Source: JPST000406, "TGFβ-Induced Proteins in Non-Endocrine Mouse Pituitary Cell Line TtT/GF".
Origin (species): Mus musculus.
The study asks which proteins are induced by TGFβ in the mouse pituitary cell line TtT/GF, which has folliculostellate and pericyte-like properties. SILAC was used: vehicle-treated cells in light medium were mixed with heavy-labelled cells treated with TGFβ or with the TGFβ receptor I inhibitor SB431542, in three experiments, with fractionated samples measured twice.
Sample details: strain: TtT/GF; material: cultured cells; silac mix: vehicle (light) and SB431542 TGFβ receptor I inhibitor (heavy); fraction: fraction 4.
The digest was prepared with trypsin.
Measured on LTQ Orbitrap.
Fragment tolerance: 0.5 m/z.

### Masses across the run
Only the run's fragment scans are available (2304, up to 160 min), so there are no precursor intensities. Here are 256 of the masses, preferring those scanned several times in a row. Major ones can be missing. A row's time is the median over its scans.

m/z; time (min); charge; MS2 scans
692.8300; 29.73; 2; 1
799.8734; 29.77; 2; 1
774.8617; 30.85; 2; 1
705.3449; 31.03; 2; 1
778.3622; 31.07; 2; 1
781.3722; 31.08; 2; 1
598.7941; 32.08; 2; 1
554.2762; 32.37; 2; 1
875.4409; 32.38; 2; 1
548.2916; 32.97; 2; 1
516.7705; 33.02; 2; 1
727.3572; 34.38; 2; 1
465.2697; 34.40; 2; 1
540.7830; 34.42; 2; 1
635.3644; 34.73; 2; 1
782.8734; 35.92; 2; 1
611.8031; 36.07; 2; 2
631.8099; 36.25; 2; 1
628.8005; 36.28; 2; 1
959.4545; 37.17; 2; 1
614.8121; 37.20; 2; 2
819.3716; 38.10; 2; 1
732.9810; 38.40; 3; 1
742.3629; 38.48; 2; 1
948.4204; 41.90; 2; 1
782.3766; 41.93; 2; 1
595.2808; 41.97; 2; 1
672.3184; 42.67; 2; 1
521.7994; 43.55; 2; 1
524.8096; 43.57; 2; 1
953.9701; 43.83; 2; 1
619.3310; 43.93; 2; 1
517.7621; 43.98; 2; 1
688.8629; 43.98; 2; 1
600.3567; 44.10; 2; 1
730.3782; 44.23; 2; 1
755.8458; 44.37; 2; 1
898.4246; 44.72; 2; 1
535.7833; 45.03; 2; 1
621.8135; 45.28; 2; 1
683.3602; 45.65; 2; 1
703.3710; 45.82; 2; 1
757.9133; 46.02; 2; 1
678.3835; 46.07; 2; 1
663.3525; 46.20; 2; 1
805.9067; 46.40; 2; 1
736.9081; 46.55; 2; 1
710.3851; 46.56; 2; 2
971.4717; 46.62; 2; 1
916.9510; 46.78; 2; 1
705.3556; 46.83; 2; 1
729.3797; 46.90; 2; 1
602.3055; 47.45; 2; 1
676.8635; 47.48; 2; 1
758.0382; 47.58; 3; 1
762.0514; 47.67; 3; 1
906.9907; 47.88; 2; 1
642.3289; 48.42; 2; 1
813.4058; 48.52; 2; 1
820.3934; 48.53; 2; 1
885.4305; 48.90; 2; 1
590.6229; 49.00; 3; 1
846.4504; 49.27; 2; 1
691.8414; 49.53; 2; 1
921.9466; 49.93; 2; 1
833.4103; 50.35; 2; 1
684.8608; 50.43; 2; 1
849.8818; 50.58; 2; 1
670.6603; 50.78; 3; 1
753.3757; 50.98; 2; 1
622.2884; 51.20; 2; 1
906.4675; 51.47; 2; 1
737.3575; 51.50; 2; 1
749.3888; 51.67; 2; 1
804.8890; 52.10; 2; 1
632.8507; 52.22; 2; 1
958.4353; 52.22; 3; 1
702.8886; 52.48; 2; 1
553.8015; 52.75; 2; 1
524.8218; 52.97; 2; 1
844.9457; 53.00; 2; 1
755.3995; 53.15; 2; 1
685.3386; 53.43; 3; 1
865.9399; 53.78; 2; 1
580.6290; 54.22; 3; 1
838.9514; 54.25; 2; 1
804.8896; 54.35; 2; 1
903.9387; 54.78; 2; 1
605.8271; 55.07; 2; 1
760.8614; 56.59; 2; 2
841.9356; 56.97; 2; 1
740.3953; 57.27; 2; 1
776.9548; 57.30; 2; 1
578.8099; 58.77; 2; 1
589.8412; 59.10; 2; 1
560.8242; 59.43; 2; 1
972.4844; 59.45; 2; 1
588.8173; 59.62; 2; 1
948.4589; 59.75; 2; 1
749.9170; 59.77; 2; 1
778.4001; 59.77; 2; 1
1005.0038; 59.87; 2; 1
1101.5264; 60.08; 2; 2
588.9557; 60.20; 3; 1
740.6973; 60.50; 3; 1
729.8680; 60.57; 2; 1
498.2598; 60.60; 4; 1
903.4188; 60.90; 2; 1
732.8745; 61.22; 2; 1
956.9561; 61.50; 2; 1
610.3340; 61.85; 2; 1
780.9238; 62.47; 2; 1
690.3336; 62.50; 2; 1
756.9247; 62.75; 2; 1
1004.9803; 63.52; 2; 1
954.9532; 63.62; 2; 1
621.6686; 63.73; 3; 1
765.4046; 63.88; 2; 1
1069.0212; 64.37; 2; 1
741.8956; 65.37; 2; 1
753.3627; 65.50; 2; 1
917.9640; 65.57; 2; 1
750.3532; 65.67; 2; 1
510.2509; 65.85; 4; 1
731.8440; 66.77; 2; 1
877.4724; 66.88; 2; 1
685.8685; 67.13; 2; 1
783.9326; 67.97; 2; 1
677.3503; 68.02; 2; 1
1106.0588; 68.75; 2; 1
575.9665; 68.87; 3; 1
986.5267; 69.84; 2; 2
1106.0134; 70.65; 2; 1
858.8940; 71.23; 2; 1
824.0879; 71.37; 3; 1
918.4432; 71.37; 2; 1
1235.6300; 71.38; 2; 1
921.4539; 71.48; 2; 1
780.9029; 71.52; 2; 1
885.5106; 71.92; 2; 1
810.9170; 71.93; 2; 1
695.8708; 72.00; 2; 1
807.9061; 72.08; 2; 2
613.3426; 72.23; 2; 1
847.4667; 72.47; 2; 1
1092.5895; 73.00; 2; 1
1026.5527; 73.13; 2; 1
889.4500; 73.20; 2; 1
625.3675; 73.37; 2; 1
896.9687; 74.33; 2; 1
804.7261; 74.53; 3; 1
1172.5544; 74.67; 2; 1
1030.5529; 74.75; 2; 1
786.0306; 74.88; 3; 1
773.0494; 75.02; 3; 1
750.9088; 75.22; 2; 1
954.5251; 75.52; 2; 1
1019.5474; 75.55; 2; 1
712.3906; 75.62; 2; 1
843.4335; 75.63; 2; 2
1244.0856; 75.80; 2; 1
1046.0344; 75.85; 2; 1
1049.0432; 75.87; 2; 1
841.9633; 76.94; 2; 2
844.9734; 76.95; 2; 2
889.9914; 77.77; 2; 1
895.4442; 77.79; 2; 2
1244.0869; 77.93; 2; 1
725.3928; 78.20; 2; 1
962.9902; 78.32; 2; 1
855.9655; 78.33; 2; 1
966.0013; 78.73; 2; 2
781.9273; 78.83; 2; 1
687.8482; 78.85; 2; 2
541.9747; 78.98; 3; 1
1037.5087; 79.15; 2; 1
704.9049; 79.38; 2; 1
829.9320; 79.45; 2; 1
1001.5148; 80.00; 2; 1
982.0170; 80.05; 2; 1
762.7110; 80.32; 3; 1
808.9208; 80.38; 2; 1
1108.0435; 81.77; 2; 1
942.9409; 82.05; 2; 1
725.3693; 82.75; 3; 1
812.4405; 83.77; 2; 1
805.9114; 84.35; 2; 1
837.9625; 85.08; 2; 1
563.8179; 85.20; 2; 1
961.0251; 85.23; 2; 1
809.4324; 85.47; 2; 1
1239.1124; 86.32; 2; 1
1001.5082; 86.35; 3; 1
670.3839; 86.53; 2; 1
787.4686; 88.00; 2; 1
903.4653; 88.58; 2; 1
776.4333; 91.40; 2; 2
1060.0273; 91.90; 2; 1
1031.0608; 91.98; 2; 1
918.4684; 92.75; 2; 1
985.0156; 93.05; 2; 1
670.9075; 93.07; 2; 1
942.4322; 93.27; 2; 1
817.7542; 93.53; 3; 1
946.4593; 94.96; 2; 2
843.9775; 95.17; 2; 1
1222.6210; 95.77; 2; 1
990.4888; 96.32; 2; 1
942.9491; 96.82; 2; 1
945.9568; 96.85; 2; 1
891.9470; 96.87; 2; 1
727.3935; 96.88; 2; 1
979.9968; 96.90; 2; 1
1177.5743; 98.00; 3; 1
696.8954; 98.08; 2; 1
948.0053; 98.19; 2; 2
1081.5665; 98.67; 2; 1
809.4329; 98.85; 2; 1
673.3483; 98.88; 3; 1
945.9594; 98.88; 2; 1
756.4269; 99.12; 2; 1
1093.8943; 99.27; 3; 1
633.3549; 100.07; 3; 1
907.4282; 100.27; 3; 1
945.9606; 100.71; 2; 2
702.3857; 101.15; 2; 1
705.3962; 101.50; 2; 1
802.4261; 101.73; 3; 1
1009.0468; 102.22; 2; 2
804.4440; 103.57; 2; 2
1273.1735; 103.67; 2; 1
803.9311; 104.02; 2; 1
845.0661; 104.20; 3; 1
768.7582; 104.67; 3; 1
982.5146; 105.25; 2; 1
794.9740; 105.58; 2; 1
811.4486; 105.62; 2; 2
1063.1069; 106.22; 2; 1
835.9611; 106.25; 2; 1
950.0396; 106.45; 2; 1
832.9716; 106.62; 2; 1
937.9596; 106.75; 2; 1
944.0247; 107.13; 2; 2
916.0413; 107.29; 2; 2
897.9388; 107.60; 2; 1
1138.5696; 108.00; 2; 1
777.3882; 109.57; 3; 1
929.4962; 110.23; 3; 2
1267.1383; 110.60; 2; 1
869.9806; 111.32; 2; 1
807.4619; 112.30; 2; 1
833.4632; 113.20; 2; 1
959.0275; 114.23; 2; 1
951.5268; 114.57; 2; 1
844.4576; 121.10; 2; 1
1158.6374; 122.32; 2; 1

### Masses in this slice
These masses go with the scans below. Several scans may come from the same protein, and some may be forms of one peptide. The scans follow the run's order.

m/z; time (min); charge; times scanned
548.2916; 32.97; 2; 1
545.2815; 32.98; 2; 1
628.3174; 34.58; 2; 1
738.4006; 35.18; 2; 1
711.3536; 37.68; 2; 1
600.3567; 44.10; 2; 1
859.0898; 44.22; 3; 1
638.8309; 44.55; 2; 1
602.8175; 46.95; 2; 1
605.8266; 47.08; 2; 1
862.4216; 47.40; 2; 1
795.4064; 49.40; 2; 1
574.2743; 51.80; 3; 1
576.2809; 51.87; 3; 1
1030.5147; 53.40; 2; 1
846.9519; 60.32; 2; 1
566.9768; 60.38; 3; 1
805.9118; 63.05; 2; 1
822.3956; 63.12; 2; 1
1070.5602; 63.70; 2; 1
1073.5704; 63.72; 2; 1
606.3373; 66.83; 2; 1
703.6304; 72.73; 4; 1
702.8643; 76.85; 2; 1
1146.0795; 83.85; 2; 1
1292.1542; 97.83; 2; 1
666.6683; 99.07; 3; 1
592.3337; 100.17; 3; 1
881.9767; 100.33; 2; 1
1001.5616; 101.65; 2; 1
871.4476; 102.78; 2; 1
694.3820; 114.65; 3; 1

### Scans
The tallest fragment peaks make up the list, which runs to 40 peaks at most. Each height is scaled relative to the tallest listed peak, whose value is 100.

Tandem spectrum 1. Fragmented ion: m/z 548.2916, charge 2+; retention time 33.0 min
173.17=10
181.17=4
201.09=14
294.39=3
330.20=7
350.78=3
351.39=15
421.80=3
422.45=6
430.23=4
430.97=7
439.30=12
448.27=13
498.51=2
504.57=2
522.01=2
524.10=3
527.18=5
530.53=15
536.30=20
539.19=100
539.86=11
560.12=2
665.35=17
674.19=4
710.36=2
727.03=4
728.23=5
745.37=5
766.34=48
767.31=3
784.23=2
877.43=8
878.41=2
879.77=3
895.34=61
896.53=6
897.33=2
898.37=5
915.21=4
Matched peaks: 173.17 a2, 181.17 y1, 201.09 b2, 294.39 y2, 330.20 b3, 351.39 y3, 422.45 y4, 439.30 y8-H2O++, 448.27 y8++, 536.30 y5, 539.19 precursor-H2O++, 560.12 b5, 665.35 y6, 674.19 b6, 728.23 b7-NH3, 745.37 b7, 766.34 y7, 767.31 y7 iso1, 784.23 b8-H2O, 877.43 y8-H2O, 895.34 y8, 896.53 y8 iso1, 898.37 b9-NH3
Leading candidate: SLETENAGLR(+6)
Confidence: 99%
Source protein: Prelamin-A/C (Lmna, P48678)

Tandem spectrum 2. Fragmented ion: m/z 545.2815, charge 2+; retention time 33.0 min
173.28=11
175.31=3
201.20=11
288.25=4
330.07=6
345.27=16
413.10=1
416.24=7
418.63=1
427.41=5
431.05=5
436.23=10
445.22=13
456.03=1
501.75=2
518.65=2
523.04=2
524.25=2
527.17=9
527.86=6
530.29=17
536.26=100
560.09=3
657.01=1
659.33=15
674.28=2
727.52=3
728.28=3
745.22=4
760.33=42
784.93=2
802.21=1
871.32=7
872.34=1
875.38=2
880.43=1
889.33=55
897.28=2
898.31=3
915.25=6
Relative to scan 1, this peptide measures about 6.02 Da lighter. The peaks in common include scan 1's b2, b3, b5, b6 and b7. Moved by the same mass: that scan's y1 to 175.31, y2 to 288.25, y3 to 345.27, y4 to 416.24, y5 to 530.29.
Matched peaks: 173.28 a2, 175.31 y1, 201.20 b2, 288.25 y2, 330.07 b3, 345.27 y3, 416.24 y4, 431.05 b4, 436.23 y8-H2O++, 445.22 y8++, 530.29 y5, 536.26 precursor-H2O++, 560.09 b5, 659.33 y6, 674.28 b6, 745.22 b7, 760.33 y7, 871.32 y8-H2O, 889.33 y8, 898.31 b9-NH3, 915.25 b9
Leading candidate: SLETENAGLR
Confidence: 99%
Source protein: Prelamin-A/C (Lmna, P48678)

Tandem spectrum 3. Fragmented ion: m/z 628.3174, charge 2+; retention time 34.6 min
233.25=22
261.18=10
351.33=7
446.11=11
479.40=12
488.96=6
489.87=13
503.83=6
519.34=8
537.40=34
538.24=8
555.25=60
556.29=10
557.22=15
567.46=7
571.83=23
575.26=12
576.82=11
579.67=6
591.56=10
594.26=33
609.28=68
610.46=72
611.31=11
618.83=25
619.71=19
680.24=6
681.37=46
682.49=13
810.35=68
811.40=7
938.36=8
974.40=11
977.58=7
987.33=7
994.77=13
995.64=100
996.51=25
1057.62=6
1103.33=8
Matched peaks: 233.25 a2, 261.18 b2, 446.11 b4, 519.34 y5-H2O, 537.40 y5, 538.24 y5 iso1, 557.22 b5-H2O, 571.83 y11++, 575.26 b5, 594.26 y6, 681.37 y7, 682.49 y7 iso1, 810.35 y8, 811.40 y8 iso1, 938.36 y9, 974.40 b10, 977.58 y10-H2O, 995.64 y10, 996.51 y10 iso1, 1103.33 b11
Leading candidate: LFGQESGPSAEK(+6)
Confidence: 99%
Source protein: FUN14 domain-containing protein 2 (Fundc2, Q9D6K8)

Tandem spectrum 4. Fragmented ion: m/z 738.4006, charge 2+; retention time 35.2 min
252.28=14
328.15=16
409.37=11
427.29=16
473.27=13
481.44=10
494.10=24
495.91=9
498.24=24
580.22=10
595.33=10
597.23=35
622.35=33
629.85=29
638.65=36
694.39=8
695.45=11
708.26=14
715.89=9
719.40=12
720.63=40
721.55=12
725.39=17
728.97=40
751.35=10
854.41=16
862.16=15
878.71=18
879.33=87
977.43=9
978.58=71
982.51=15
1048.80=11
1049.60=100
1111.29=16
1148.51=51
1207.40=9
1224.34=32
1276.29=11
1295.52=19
Matched peaks: 252.28 y2, 328.15 b3, 409.37 b4-H2O, 427.29 b4, 494.10 y4, 498.24 b5, 580.22 b6-NH3, 597.23 b6, 622.35 y5, 629.85 y11-H2O++, 638.65 y11++, 708.26 b7-NH3, 725.39 b7, 728.97 precursor-H2O++, 751.35 y6, 854.41 b8, 879.33 y7, 978.58 y8, 982.51 b9, 1049.60 y9, 1111.29 b10, 1148.51 y10, 1224.34 b11, 1295.52 b12
Leading candidate: AQQVAVQEQEIAR(+6)
Confidence: 99%
Source protein: Flotillin-1 (Flot1, O08917)

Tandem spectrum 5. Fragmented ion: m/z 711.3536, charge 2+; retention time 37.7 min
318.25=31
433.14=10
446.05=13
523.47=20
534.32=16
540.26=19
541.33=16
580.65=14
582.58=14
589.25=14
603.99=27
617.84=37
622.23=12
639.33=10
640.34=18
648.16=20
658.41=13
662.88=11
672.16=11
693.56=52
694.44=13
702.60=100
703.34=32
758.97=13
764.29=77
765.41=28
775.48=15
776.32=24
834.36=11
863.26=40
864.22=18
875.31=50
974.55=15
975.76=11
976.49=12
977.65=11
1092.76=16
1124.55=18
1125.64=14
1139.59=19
Matched peaks: 318.25 y2, 433.14 y3, 446.05 b5, 534.32 y4, 640.34 b7-H2O, 658.41 b7, 702.60 precursor-H2O++, 764.29 y6, 765.41 y6 iso1, 863.26 y7, 864.22 y7 iso1, 976.49 y8
Leading candidate: TSAADLVTETDHR(+6)
Confidence: 99%
Source protein: Inositol monophosphatase 2 (Impa2, Q91UZ5)

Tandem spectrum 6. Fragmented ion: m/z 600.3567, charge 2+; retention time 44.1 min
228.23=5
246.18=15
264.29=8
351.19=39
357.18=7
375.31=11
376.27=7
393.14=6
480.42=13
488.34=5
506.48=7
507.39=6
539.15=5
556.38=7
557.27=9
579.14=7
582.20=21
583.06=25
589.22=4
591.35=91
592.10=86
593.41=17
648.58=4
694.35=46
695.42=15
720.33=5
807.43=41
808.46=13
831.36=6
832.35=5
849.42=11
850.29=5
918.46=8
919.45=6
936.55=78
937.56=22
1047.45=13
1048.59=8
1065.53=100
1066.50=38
Matched peaks: 246.18 b2-H2O, 264.29 b2, 351.19 y3, 393.14 b3, 480.42 y4, 488.34 b4-H2O, 589.22 b5-H2O, 591.35 precursor-H2O++, 593.41 y5, 694.35 y6, 695.42 y6 iso1, 720.33 b6, 807.43 y7, 808.46 y7 iso1, 831.36 b7-H2O, 849.42 b7, 850.29 b7 iso1, 918.46 y8-H2O, 936.55 y8, 937.56 y8 iso1, 1047.45 y9-H2O, 1048.59 y9-H2O iso1, 1065.53 y9, 1066.50 y9 iso1
Leading candidate: K(+6)EELTLEGIR(+6)
Confidence: 99%
Source protein: Eukaryotic initiation factor 4A-I (Eif4a1, P60843)

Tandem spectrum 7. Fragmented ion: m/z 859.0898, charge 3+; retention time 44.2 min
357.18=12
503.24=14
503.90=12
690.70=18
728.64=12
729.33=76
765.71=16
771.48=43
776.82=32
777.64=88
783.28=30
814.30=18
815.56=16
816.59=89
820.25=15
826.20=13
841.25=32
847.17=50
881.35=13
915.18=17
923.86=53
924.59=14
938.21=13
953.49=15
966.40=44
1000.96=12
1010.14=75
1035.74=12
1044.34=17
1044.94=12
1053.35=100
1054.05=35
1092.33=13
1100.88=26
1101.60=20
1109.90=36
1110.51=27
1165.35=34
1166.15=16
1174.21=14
Matched peaks: 357.18 b3, 503.24 y4, 690.70 y12++, 729.33 y6, 776.82 b14++, 783.28 y21+++, 814.30 b8, 816.59 y7 or y14++, 826.20 y22+++, 881.35 y15++, 923.86 b17++, 938.21 y16++, 953.49 y8, 966.40 y17++, 1000.96 y18-H2O++, 1010.14 y18++, 1053.35 y19++, 1109.90 y20++, 1174.21 y21++
Leading candidate: VEQLSSGLEHDNLEAHSPEQPPR(+6)
Confidence: 99%
Source protein: Pyridoxal-dependent decarboxylase domain-containing protein 1 (Pdxdc1, Q99K01)

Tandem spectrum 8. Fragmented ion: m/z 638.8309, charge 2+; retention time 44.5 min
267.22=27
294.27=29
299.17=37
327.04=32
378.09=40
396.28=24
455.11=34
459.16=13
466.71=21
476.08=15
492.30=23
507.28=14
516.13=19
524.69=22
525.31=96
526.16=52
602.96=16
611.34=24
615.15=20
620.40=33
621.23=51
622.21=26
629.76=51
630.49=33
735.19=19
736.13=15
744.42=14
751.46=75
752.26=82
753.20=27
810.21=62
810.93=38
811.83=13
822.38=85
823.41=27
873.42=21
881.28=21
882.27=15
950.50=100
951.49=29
Matched peaks: 267.22 y2, 299.17 a2, 327.04 b2, 396.28 y3, 455.11 b3, 507.28 y4-H2O, 525.31 y4, 621.23 b5-H2O or y5-NH3, 629.76 precursor-H2O++, 735.19 b6-NH3, 751.46 y6, 752.26 b6, 753.20 b6 iso1, 822.38 y7, 823.41 y7 iso1, 881.28 b7, 882.27 b7 iso1, 950.50 y8, 951.49 y8 iso1
Leading candidate: YYQAILEENK(+6)
Confidence: 99%
Source protein: Tubulin--tyrosine ligase-like protein 12 (Ttll12, Q3UDE2)

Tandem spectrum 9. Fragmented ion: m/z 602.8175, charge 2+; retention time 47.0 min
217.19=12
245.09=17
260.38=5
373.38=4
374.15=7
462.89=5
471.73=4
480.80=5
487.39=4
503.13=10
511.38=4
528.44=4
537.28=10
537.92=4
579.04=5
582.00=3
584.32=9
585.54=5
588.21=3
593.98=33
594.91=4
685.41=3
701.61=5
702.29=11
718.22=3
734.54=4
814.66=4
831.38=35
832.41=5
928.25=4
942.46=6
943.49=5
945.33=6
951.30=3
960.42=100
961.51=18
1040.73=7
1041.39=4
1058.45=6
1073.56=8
Matched peaks: 217.19 a2, 245.09 b2, 374.15 b3, 480.80 y8++, 487.39 y4, 503.13 b4, 537.28 y9++, 593.98 precursor-H2O++, 685.41 y6-NH3, 702.29 y6, 718.22 b6, 831.38 y7, 942.46 y8-H2O, 945.33 b8, 960.42 y8, 961.51 y8 iso1, 1041.39 b9-NH3, 1058.45 b9, 1073.56 y9
Leading candidate: MLEENTNILK
Confidence: 99%
Source protein: Tropomodulin-3 (Tmod3, Q9JHJ0)

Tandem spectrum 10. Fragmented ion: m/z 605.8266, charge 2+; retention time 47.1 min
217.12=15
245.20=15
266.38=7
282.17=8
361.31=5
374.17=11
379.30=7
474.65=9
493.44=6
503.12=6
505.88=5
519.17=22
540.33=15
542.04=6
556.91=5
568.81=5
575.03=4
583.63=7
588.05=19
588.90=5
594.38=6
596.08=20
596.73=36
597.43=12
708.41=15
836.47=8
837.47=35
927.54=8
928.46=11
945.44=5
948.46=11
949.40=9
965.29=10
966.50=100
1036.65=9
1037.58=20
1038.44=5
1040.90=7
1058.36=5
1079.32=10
Against scan 9, the neutral mass is about 6.02 Da heavier. Shared peaks include that scan's b2, b3, b4 and b8. Moved by the same mass, divided by the ion's charge: that scan's y4 to 493.44, y6 to 708.41, y7 to 837.47, y8 to 966.50, y9++ to 540.33.
Matched peaks: 217.12 a2, 245.20 b2, 266.38 y2, 361.31 y3-H2O, 374.17 b3, 379.30 y3, 493.44 y4, 503.12 b4, 540.33 y9++, 594.38 y5, 596.73 precursor-H2O++, 708.41 y6, 837.47 y7, 927.54 b8-H2O, 928.46 b8-NH3, 945.44 b8, 948.46 y8-H2O, 966.50 y8
Leading candidate: MLEENTNILK(+6)
Confidence: 99%
Source protein: Tropomodulin-3 (Tmod3, Q9JHJ0)

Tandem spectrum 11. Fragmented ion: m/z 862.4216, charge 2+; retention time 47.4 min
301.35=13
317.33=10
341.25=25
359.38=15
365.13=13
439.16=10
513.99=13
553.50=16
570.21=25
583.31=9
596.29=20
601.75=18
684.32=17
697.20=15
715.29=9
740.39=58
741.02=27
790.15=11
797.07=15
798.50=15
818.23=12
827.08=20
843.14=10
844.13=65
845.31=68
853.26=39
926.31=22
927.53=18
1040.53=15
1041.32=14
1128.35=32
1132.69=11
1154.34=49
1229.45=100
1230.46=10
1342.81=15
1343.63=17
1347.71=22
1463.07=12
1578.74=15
Matched peaks: 341.25 y3-H2O, 359.38 y3, 570.21 y5, 596.29 b5, 684.32 y6, 740.39 y13++, 797.07 y14-H2O++ or y7, 798.50 b7, 853.26 precursor-H2O++, 926.31 y8, 1040.53 b9, 1128.35 y10, 1154.34 b10, 1229.45 y11, 1230.46 y11 iso1, 1342.81 y12, 1347.71 b12-H2O
Leading candidate: LMHLTSDELNPNPDK
Confidence: 99%
Source protein: NudC domain-containing protein 1 (Nudcd1, Q6PIP5)

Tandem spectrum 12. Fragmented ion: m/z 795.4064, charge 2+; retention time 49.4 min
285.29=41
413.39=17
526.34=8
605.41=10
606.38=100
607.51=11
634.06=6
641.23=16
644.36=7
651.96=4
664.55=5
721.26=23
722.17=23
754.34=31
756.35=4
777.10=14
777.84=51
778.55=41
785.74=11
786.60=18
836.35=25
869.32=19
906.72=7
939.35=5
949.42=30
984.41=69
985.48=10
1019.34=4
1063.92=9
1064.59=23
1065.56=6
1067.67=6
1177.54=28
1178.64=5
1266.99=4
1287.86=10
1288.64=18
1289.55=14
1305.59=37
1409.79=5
Matched peaks: 526.34 b4, 605.41 b10++, 606.38 y5, 607.51 y5 iso1, 641.23 b5, 644.36 y11-H2O++, 721.26 y6, 722.17 y12++, 754.34 b6, 786.60 precursor-H2O++, 836.35 y7, 869.32 b7, 949.42 y8, 984.41 b8, 985.48 b8 iso1, 1064.59 y9, 1065.56 y9 iso1, 1177.54 y10, 1178.64 y10 iso1, 1288.64 y11-NH3, 1289.55 y11-NH3 iso1, 1305.59 y11, 1409.79 b12
Leading candidate: FHQLDIDDPQSIR(+6)
Confidence: 99%
Source protein: Carbonyl reductase [NADPH] 3 (Cbr3, Q8K354)

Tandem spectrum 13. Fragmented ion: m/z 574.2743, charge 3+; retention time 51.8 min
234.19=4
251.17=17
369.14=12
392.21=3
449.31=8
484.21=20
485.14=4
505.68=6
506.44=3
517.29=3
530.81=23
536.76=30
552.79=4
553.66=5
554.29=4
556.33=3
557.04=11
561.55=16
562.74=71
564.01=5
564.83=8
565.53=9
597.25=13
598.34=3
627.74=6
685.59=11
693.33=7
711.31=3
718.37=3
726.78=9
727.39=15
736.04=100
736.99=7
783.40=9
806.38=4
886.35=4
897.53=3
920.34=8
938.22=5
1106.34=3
Matched peaks: 251.17 b2, 369.14 y3, 392.21 y6++, 449.31 y7++, 484.21 y4, 485.14 y4 iso1, 505.68 y8++, 536.76 y13+++, 562.74 b9++, 597.25 y5, 598.34 y5 iso1, 627.74 y10++, 685.59 y11++, 693.33 b6-H2O, 711.31 b6, 726.78 y12-H2O++, 736.04 y12++, 783.40 y6, 806.38 b7-H2O, 897.53 y7, 920.34 b8-H2O
Leading candidate: LHTDDELNWLDHGR
Confidence: 99%
Source protein: Talin-1 (Tln1, P26039)

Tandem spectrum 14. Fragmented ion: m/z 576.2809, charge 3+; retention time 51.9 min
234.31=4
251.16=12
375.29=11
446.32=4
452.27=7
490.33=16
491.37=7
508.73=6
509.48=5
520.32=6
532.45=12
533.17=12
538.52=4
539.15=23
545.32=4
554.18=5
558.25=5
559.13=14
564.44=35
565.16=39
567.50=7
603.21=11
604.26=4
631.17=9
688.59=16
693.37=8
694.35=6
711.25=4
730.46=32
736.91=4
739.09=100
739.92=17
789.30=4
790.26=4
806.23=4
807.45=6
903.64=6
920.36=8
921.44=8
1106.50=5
Against scan 13, this peptide measures about 6.02 Da heavier. Recurring here: scan 13's b2 and b6. Moved by the same mass, divided by the ion's charge: that scan's y3 to 375.29, y4 to 490.33, y5 to 603.21, y7 to 903.64, y7++ to 452.27.
Matched peaks: 234.31 b4++, 251.16 b2, 375.29 y3, 452.27 y7++, 490.33 y4, 508.73 y8++, 564.44 y9-H2O++ or b5-H2O, 603.21 y5, 604.26 y5 iso1, 631.17 y10++, 688.59 y11++, 693.37 b6-H2O, 711.25 b6, 739.09 y12++, 807.45 y13++, 903.64 y7, 1106.50 b9-H2O
Leading candidate: LHTDDELNWLDHGR(+6)
Confidence: 99%
Source protein: Talin-1 (Tln1, P26039)

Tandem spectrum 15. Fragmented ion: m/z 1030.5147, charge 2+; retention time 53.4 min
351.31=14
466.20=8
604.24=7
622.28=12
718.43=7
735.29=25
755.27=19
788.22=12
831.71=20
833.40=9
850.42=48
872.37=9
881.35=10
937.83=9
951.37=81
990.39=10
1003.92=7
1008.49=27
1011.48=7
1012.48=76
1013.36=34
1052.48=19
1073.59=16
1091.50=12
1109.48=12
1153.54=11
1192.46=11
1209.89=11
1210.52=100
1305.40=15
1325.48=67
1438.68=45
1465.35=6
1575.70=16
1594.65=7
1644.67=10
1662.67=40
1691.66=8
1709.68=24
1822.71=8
Matched peaks: 351.31 y3, 466.20 y4, 604.24 b6-H2O, 622.28 b6, 718.43 b7-NH3, 735.29 b7, 755.27 y6, 788.22 y14++, 831.71 y15++, 833.40 b8-NH3, 850.42 b8, 872.37 y16-H2O++, 881.35 y16++, 937.83 y17++, 951.37 y8, 990.39 b10-H2O, 1008.49 b10, 1052.48 y9, 1091.50 b11-H2O, 1109.48 b11, 1153.54 y10, 1192.46 y11-H2O, 1210.52 y11, 1325.48 y12, 1438.68 y13, 1575.70 y14, 1594.65 b15, 1644.67 y15-H2O, 1662.67 y15, 1691.66 b16-H2O, 1709.68 b16, 1822.71 b17
Leading candidate: NALVSHLDGTTPVC(cam)EDIGR(+6)
Confidence: 99%
Source protein: Cytochrome b-c1 complex subunit 1, mitochondrial (Uqcrc1, Q9CZ13)

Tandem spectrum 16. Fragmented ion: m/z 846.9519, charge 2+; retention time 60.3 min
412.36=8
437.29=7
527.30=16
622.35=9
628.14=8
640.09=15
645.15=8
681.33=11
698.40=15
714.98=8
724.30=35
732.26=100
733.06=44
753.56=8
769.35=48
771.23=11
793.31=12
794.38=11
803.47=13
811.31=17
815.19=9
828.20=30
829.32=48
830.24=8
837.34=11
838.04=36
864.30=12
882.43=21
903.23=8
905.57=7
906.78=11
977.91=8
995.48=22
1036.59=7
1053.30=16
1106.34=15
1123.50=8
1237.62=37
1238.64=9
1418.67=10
Matched peaks: 412.36 y3, 527.30 y4, 622.35 y5-H2O, 681.33 b6-NH3, 698.40 b6, 769.35 y6, 793.31 b7-H2O, 811.31 b7, 838.04 precursor-H2O++, 882.43 y7, 995.48 y8, 1036.59 b9-NH3, 1123.50 y9, 1237.62 y10, 1238.64 y10 iso1, 1418.67 b12
Leading candidate: IDQVNQLLELDHQK
Confidence: 99%
Source protein: COP9 signalosome complex subunit 2 (Cops2, P61202)

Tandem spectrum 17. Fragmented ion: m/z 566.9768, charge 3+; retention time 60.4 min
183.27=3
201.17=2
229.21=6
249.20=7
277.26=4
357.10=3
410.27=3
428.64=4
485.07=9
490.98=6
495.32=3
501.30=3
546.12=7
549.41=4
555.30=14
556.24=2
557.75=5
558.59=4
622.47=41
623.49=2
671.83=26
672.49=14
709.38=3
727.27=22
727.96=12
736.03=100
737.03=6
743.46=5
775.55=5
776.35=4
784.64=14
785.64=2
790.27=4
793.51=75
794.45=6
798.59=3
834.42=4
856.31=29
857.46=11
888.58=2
Matched peaks: 201.17 a2, 229.21 b2, 357.10 b3, 485.07 y12-H2O+++, 501.30 y8++, 622.47 y10++, 671.83 y11++, 727.27 y12-H2O++ or y12-NH3++, 736.03 y12++, 775.55 y6, 784.64 y13-H2O++, 793.51 y13++, 888.58 y7
Leading candidate: IDQVNQLLELDHQK(+6)
Confidence: 99%
Source protein: COP9 signalosome complex subunit 2 (Cops2, P61202)

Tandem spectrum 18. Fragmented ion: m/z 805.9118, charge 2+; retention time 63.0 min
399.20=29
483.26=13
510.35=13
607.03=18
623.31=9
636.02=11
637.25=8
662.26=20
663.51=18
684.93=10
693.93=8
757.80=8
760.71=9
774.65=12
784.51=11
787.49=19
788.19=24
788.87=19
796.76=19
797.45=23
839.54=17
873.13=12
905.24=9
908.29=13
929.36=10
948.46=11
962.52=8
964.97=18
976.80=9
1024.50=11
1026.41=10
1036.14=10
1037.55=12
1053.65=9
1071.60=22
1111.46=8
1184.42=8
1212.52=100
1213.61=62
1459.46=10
Matched peaks: 399.20 b4, 483.26 y5, 607.03 y12++ or b6-H2O, 663.51 y13++, 796.76 precursor-H2O++, 839.54 y9, 1111.46 b11-NH3, 1212.52 y12, 1213.61 y12 iso1
Leading candidate: NGNLPEFGDAIATASK(+6)
Confidence: 80%
Source protein: Talin-1 (Tln1, P26039), if the peptide is right

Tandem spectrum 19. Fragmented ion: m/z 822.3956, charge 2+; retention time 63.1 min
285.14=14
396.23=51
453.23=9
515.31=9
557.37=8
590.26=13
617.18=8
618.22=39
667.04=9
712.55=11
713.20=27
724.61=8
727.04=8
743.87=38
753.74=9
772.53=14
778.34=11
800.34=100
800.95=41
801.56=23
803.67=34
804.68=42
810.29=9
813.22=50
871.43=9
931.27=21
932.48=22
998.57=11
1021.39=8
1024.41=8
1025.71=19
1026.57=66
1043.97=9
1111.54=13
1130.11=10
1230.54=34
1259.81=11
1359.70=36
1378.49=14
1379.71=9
Matched peaks: 285.14 b2, 396.23 b3-H2O, 453.23 b4-H2O, 590.26 a5, 618.22 b5, 713.20 y6, 753.74 y13++, 810.29 y7-H2O, 813.22 precursor-H2O++, 931.27 b8, 1026.57 y9, 1230.54 y11, 1359.70 y12, 1378.49 b12
Leading candidate: HFEGFPTDGNFELK(+6)
Confidence: 90%
Source protein: Prostaglandin reductase 1 (Ptgr1, Q91YR9)

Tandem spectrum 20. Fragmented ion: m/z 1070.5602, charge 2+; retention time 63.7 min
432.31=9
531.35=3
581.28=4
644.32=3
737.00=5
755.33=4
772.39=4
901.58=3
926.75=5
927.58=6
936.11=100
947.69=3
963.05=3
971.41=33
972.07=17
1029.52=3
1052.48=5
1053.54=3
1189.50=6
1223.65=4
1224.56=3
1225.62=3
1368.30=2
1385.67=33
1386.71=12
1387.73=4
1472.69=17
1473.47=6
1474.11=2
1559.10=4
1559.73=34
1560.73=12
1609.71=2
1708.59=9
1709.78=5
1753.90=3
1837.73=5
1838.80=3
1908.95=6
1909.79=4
Matched peaks: 432.31 y4, 531.35 y5, 581.28 b6, 644.32 y6, 737.00 y13++, 772.39 y7, 901.58 y8, 936.11 y17++, 971.41 y18++, 1029.52 y9, 1189.50 y10, 1385.67 y12, 1386.71 y12 iso1, 1472.69 y13, 1559.73 y14, 1560.73 y14 iso1, 1609.71 b15, 1908.95 b18, 1909.79 b18 iso1
Leading candidate: VVAPTISSPVC(cam)QEQLVEAGR
Confidence: 99%
Source protein: Talin-1 (Tln1, P26039)

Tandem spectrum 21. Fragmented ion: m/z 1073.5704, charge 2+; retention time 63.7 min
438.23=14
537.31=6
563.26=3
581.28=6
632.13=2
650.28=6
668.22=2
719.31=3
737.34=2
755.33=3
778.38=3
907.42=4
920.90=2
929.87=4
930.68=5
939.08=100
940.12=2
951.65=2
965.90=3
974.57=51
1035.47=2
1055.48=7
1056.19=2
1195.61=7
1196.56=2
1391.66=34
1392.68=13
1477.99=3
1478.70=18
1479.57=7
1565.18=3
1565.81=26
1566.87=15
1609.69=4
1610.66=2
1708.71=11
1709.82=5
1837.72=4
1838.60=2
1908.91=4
Against scan 20, this peptide measures about 6.02 Da heavier. Shared peaks include scan 20's b6, b15 and b18. Moved by the same mass: scan 20's y4 to 438.23, y5 to 537.31, y7 to 778.38, y8 to 907.42, y9 to 1035.47.
Matched peaks: 438.23 y4, 537.31 y5, 563.26 b6-H2O, 581.28 b6, 668.22 b7, 737.34 b8-H2O, 755.33 b8, 778.38 y7, 907.42 y8, 929.87 y17-H2O++, 939.08 y17++, 951.65 b10, 974.57 y18++, 1035.47 y9, 1195.61 y10, 1196.56 y10 iso1, 1391.66 y12, 1392.68 y12 iso1, 1478.70 y13, 1565.81 y14, 1566.87 y14 iso1, 1609.69 b15, 1610.66 b15 iso1, 1708.71 b16, 1709.82 b16 iso1, 1837.72 b17, 1838.60 b17 iso1, 1908.91 b18
Leading candidate: VVAPTISSPVC(cam)QEQLVEAGR(+6)
Confidence: 99%
Source protein: Talin-1 (Tln1, P26039)

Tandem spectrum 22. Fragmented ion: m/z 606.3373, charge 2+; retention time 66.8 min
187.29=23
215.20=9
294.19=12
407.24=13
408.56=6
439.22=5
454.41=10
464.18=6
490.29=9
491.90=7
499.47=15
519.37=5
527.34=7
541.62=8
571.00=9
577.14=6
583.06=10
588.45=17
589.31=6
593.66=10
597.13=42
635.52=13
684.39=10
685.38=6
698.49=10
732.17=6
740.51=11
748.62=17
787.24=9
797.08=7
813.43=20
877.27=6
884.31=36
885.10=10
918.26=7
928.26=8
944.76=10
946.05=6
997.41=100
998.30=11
Matched peaks: 187.29 a2, 215.20 b2, 407.24 y7++, 454.41 y4, 490.29 y9-H2O++, 499.47 y9++, 597.13 precursor-H2O++, 684.39 y6, 740.51 b7-H2O, 813.43 y7, 884.31 y8, 997.41 y9, 998.30 y9 iso1
Leading candidate: TILAETEGMLK(+6)
Confidence: 99%
Source protein: Ribosome-binding protein 1 (Rrbp1, Q99PL5)

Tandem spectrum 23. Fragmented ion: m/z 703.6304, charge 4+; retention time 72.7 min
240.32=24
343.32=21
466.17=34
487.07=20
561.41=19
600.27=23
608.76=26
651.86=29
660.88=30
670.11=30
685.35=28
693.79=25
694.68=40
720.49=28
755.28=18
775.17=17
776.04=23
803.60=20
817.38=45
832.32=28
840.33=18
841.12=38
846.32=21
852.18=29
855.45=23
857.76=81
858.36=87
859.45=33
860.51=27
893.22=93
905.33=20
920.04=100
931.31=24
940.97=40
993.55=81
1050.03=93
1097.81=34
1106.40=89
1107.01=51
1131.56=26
Matched peaks: 240.32 y2, 466.17 y4, 600.27 y5, 651.86 y11++, 660.88 y17+++, 720.49 y12++, 755.28 b13++, 832.32 b7, 841.12 y14++, 846.32 b15-H2O++, 855.45 b15++, 858.36 b22+++, 893.22 y23+++, 905.33 y15++, 920.04 b16++, 931.31 b8, 940.97 y16++, 993.55 b17++, 1050.03 b18++, 1106.40 b19++, 1131.56 b10
Leading candidate: K(+6)PLQEDDVAEIQHAEEFLIK(+6)PESK(+6)
Confidence: 99%
Source protein: H/ACA ribonucleoprotein complex subunit DKC1 (Dkc1, Q9ESX5)

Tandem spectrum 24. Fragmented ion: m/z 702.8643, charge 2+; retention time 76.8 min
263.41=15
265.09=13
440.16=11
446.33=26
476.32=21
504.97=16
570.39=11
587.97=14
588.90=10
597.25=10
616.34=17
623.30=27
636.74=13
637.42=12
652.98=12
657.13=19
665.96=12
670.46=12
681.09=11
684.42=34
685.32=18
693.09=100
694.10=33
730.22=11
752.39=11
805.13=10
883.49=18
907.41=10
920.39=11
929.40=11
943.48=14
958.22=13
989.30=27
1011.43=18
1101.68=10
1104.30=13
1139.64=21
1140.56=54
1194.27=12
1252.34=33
Matched peaks: 265.09 b2, 476.32 y4, 504.97 b4-NH3, 623.30 y5, 752.39 y6, 883.49 y7, 929.40 b7, 1011.43 y8, 1139.64 b9, 1140.56 y9, 1252.34 b10
Leading candidate: TYEQMEFPLLK(+6)
Confidence: 99%
Source protein: Activity-dependent neuroprotector homeobox protein (Adnp, Q9Z103)

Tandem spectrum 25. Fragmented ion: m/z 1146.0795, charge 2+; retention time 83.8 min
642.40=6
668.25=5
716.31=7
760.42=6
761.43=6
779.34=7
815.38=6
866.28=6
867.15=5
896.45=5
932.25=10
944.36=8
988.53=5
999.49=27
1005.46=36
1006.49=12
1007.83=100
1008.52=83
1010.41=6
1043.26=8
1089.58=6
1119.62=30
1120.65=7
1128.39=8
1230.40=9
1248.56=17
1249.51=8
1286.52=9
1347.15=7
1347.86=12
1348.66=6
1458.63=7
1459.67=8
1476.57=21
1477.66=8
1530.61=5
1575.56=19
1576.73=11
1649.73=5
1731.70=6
Matched peaks: 642.40 y5, 716.31 b6, 779.34 y6, 815.38 b7, 866.28 y15++, 944.36 b8, 988.53 y8-NH3, 1005.46 y8, 1006.49 y8 iso1, 1007.83 y17++, 1043.26 b9, 1089.58 y18++, 1119.62 y9, 1120.65 y9 iso1, 1230.40 y10-H2O, 1248.56 y10, 1249.51 y10 iso1, 1286.52 b11, 1347.86 y11, 1458.63 y12-H2O, 1459.67 y12-NH3, 1476.57 y12, 1477.66 y12 iso1, 1575.56 y13, 1576.73 y13 iso1, 1649.73 b14, 1731.70 y15
Leading candidate: LYPWGVVEVENPEHNDFLK(+6)
Confidence: 99%
Source protein: Septin-2 (Septin2, P42208)

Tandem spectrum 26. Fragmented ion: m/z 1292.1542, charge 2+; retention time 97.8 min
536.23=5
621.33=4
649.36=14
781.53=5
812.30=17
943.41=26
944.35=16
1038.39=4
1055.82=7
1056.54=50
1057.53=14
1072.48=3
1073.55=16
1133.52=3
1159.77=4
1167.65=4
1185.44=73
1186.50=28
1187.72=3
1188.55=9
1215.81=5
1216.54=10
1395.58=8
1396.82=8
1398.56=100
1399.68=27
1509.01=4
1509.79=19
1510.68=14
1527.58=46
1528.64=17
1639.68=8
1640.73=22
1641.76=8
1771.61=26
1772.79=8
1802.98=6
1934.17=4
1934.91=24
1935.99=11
Matched peaks: 536.23 b5, 649.36 b6, 781.53 y6, 812.30 b7, 943.41 b8, 1038.39 b9-H2O, 1056.54 b9, 1057.53 b9 iso1, 1073.55 y8, 1159.77 b19++, 1167.65 b10-H2O, 1185.44 b10, 1186.50 b10 iso1, 1188.55 y9, 1395.58 b12, 1398.56 y11, 1399.68 y11 iso1, 1527.58 y12, 1528.64 y12 iso1, 1639.68 b14, 1640.73 y13, 1641.76 y13 iso1, 1771.61 y14, 1772.79 y14 iso1, 1802.98 b15, 1934.91 y15, 1935.99 y15 iso1
Leading candidate: HGLEVIYMIEPIDEYC(cam)VQQLK(+6)
Confidence: 99%
Source protein: Heat shock protein HSP 90-alpha (Hsp90aa1, P07901)

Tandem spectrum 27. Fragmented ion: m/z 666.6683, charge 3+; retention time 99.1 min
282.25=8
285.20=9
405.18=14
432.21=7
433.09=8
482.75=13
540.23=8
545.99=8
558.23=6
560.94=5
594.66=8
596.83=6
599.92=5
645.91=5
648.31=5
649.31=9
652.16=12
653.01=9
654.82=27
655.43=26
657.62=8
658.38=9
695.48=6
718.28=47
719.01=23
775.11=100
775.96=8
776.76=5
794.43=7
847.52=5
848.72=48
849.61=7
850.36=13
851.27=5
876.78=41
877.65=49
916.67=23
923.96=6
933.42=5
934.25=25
Matched peaks: 282.25 y2, 285.20 b3-H2O, 432.21 b4-H2O, 433.09 b4-NH3, 482.75 y8++, 558.23 y4, 596.83 y10++, 695.48 y5, 718.28 y12++, 775.11 y13++, 848.72 y14++, 850.36 b15-NH3++ or b15-H2O++, 876.78 y15++, 934.25 y16++
Leading candidate: MNGFIDQIDGIVHFETR(+6)
Confidence: 99%
Source protein: COP9 signalosome complex subunit 4 (Cops4, O88544)

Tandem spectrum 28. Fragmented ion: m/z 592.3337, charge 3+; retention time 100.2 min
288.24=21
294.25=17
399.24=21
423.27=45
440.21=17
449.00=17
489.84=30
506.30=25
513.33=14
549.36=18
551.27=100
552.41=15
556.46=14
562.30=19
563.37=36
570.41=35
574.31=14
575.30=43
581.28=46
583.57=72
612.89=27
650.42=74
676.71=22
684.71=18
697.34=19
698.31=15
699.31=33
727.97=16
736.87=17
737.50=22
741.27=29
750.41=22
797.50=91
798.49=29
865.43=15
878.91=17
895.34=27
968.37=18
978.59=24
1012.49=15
Matched peaks: 294.25 y2, 399.24 y6++, 423.27 y3, 440.21 b7++, 449.00 y7++, 489.84 b8++, 506.30 b4-H2O, 513.33 y8++, 551.27 y4, 552.41 y4 iso1, 563.37 b9++, 612.89 b10++, 650.42 y5, 741.27 b12++, 750.41 b6, 797.50 y6, 798.49 y6 iso1, 978.59 b8
Leading candidate: MK(+6)EEIIEVFVQELR(+6)
Confidence: 99%
Source protein: Vasodilator-stimulated phosphoprotein (Vasp, P70460)

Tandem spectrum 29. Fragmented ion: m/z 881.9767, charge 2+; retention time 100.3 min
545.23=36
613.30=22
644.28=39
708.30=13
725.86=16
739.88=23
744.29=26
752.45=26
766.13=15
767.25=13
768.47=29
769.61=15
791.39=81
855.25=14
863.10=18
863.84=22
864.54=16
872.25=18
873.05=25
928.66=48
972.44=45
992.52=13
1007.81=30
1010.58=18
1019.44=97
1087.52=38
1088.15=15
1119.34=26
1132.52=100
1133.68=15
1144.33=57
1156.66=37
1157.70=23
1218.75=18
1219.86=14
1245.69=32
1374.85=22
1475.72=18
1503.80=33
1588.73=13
Matched peaks: 545.23 y4, 613.30 b5-H2O, 644.28 y5, 744.29 b6, 752.45 y12++, 791.39 y6, 873.05 precursor-H2O++, 972.44 b8, 1019.44 y8, 1132.52 y9, 1133.68 y9 iso1, 1245.69 y10, 1374.85 y11, 1475.72 b12, 1503.80 y12, 1588.73 b13
Leading candidate: MKEEIIEVFVQELR
Confidence: 99%
Source protein: Vasodilator-stimulated phosphoprotein (Vasp, P70460)

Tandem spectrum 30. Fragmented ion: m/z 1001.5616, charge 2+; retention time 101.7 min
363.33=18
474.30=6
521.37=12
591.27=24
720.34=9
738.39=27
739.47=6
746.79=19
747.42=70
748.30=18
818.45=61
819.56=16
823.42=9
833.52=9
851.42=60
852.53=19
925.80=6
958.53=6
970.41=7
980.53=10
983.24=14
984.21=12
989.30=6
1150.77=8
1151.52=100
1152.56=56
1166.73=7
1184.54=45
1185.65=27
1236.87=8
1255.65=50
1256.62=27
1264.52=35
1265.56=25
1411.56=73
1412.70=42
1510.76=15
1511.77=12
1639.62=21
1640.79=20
Matched peaks: 363.33 y3, 474.30 b4-H2O, 521.37 y5, 591.27 b5, 720.34 b6-H2O, 738.39 b6, 739.47 b6 iso1, 747.42 y7, 748.30 y7 iso1, 818.45 y8, 819.56 y8 iso1, 823.42 a7, 833.52 b7-H2O, 851.42 b7, 852.53 b7 iso1, 970.41 a8, 980.53 b8-H2O, 1151.52 y10, 1152.56 y10 iso1, 1166.73 b9-H2O, 1184.54 b9, 1185.65 b9 iso1, 1255.65 b10, 1256.62 b10 iso1, 1264.52 y11, 1265.56 y11 iso1, 1411.56 y12, 1412.70 y12 iso1, 1510.76 y13, 1511.77 y13 iso1
Leading candidate: K(+6)EDLVFIFWAPESAPLK(+6)
Confidence: 99%
Source protein: Cofilin-2 (Cfl2, P45591)

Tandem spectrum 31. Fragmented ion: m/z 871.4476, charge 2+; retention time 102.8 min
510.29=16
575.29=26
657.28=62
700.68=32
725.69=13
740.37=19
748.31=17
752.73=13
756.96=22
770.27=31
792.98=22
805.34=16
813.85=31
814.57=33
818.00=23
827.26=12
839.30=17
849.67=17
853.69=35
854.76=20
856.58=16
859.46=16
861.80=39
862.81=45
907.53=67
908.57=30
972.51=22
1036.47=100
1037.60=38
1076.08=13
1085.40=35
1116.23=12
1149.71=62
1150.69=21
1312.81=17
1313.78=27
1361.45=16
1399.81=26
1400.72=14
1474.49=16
Matched peaks: 510.29 y4, 575.29 b5-H2O or y9++, 657.28 y5, 700.68 y11++, 756.96 y12++, 770.27 y6, 813.85 y13++, 862.81 precursor-H2O++, 907.53 y7, 908.57 y7 iso1, 972.51 b8, 1036.47 y8, 1037.60 y8 iso1, 1085.40 b9, 1149.71 y9, 1150.69 y9 iso1, 1312.81 y10, 1361.45 b11, 1399.81 y11, 1400.72 y11 iso1, 1474.49 b12
Leading candidate: DNLSYIEHIFEISR(+6)
Confidence: 99%
Source protein: Astrocytic phosphoprotein PEA-15 (Pea15, Q62048)

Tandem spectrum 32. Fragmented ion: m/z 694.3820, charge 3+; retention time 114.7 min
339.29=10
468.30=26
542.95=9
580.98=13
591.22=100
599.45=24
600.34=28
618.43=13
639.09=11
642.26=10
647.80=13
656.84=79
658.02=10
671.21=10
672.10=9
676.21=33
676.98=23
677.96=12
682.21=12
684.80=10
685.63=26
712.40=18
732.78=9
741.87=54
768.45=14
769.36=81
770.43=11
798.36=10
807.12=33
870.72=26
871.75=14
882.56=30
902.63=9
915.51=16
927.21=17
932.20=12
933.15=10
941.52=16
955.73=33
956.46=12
Matched peaks: 339.29 y3, 468.30 y4, 599.45 y5, 600.34 b11++, 656.84 b12++, 685.63 b13++, 712.40 y6, 741.87 b14++, 769.36 y7, 770.43 y7 iso1, 882.56 y8, 915.51 b17++, 941.52 y17++
Leading candidate: AQETLQQLTSVLGLMESVK(+6)
Confidence: 99%
Source protein: Perilipin-3 (Plin3, Q9DBG5)

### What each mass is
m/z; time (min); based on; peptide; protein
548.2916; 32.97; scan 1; SLETENAGLR(+6); Lmna
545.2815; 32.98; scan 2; SLETENAGLR; Lmna
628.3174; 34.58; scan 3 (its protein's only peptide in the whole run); LFGQESGPSAEK(+6); Fundc2 (rests on one peptide)
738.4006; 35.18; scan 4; AQQVAVQEQEIAR(+6); Flot1
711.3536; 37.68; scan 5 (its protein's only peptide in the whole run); TSAADLVTETDHR(+6); Impa2 (rests on one peptide)
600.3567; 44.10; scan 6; K(+6)EELTLEGIR(+6); Eif4a1
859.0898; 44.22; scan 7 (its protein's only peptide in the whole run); VEQLSSGLEHDNLEAHSPEQPPR(+6); Pdxdc1 (rests on one peptide)
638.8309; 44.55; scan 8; YYQAILEENK(+6); Ttll12
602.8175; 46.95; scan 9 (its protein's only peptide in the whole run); MLEENTNILK; Tmod3 (rests on one peptide)
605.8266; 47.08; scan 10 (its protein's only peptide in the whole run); MLEENTNILK(+6); Tmod3 (rests on one peptide)
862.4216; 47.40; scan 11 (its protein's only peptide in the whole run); LMHLTSDELNPNPDK; Nudcd1 (rests on one peptide)
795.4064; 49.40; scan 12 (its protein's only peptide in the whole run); FHQLDIDDPQSIR(+6); Cbr3 (rests on one peptide)
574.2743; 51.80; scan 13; LHTDDELNWLDHGR; Tln1
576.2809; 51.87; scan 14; LHTDDELNWLDHGR(+6); Tln1
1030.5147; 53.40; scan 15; NALVSHLDGTTPVC(cam)EDIGR(+6); Uqcrc1
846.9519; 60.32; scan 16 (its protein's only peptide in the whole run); IDQVNQLLELDHQK; Cops2 (rests on one peptide)
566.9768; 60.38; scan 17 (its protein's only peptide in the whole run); IDQVNQLLELDHQK(+6); Cops2 (rests on one peptide)
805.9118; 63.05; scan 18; NGNLPEFGDAIATASK(+6) (uncertain); Tln1, if the peptide is right
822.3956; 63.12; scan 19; HFEGFPTDGNFELK(+6); Ptgr1
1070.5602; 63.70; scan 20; VVAPTISSPVC(cam)QEQLVEAGR; Tln1
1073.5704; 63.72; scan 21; VVAPTISSPVC(cam)QEQLVEAGR(+6); Tln1
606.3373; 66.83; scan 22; TILAETEGMLK(+6); Rrbp1
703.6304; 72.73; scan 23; K(+6)PLQEDDVAEIQHAEEFLIK(+6)PESK(+6); Dkc1
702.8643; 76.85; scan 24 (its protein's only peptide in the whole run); TYEQMEFPLLK(+6); Adnp (rests on one peptide)
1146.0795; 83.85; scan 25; LYPWGVVEVENPEHNDFLK(+6); Septin2
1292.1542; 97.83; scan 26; HGLEVIYMIEPIDEYC(cam)VQQLK(+6); Hsp90aa1
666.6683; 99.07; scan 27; MNGFIDQIDGIVHFETR(+6); Cops4
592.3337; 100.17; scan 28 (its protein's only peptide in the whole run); MK(+6)EEIIEVFVQELR(+6); Vasp (rests on one peptide)
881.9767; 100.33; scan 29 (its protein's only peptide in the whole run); MKEEIIEVFVQELR; Vasp (rests on one peptide)
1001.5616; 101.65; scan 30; K(+6)EDLVFIFWAPESAPLK(+6); Cfl2
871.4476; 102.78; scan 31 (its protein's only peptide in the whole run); DNLSYIEHIFEISR(+6); Pea15 (rests on one peptide)
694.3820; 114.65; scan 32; AQETLQQLTSVLGLMESVK(+6); Plin3

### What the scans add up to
- Scans 13, 14, 20 and 21: 2 peptides of Talin-1 (Tln1, P26039). These scans cover residues 165-178 and 722-741 of its 2541 residues. Scan 18 may belong here too.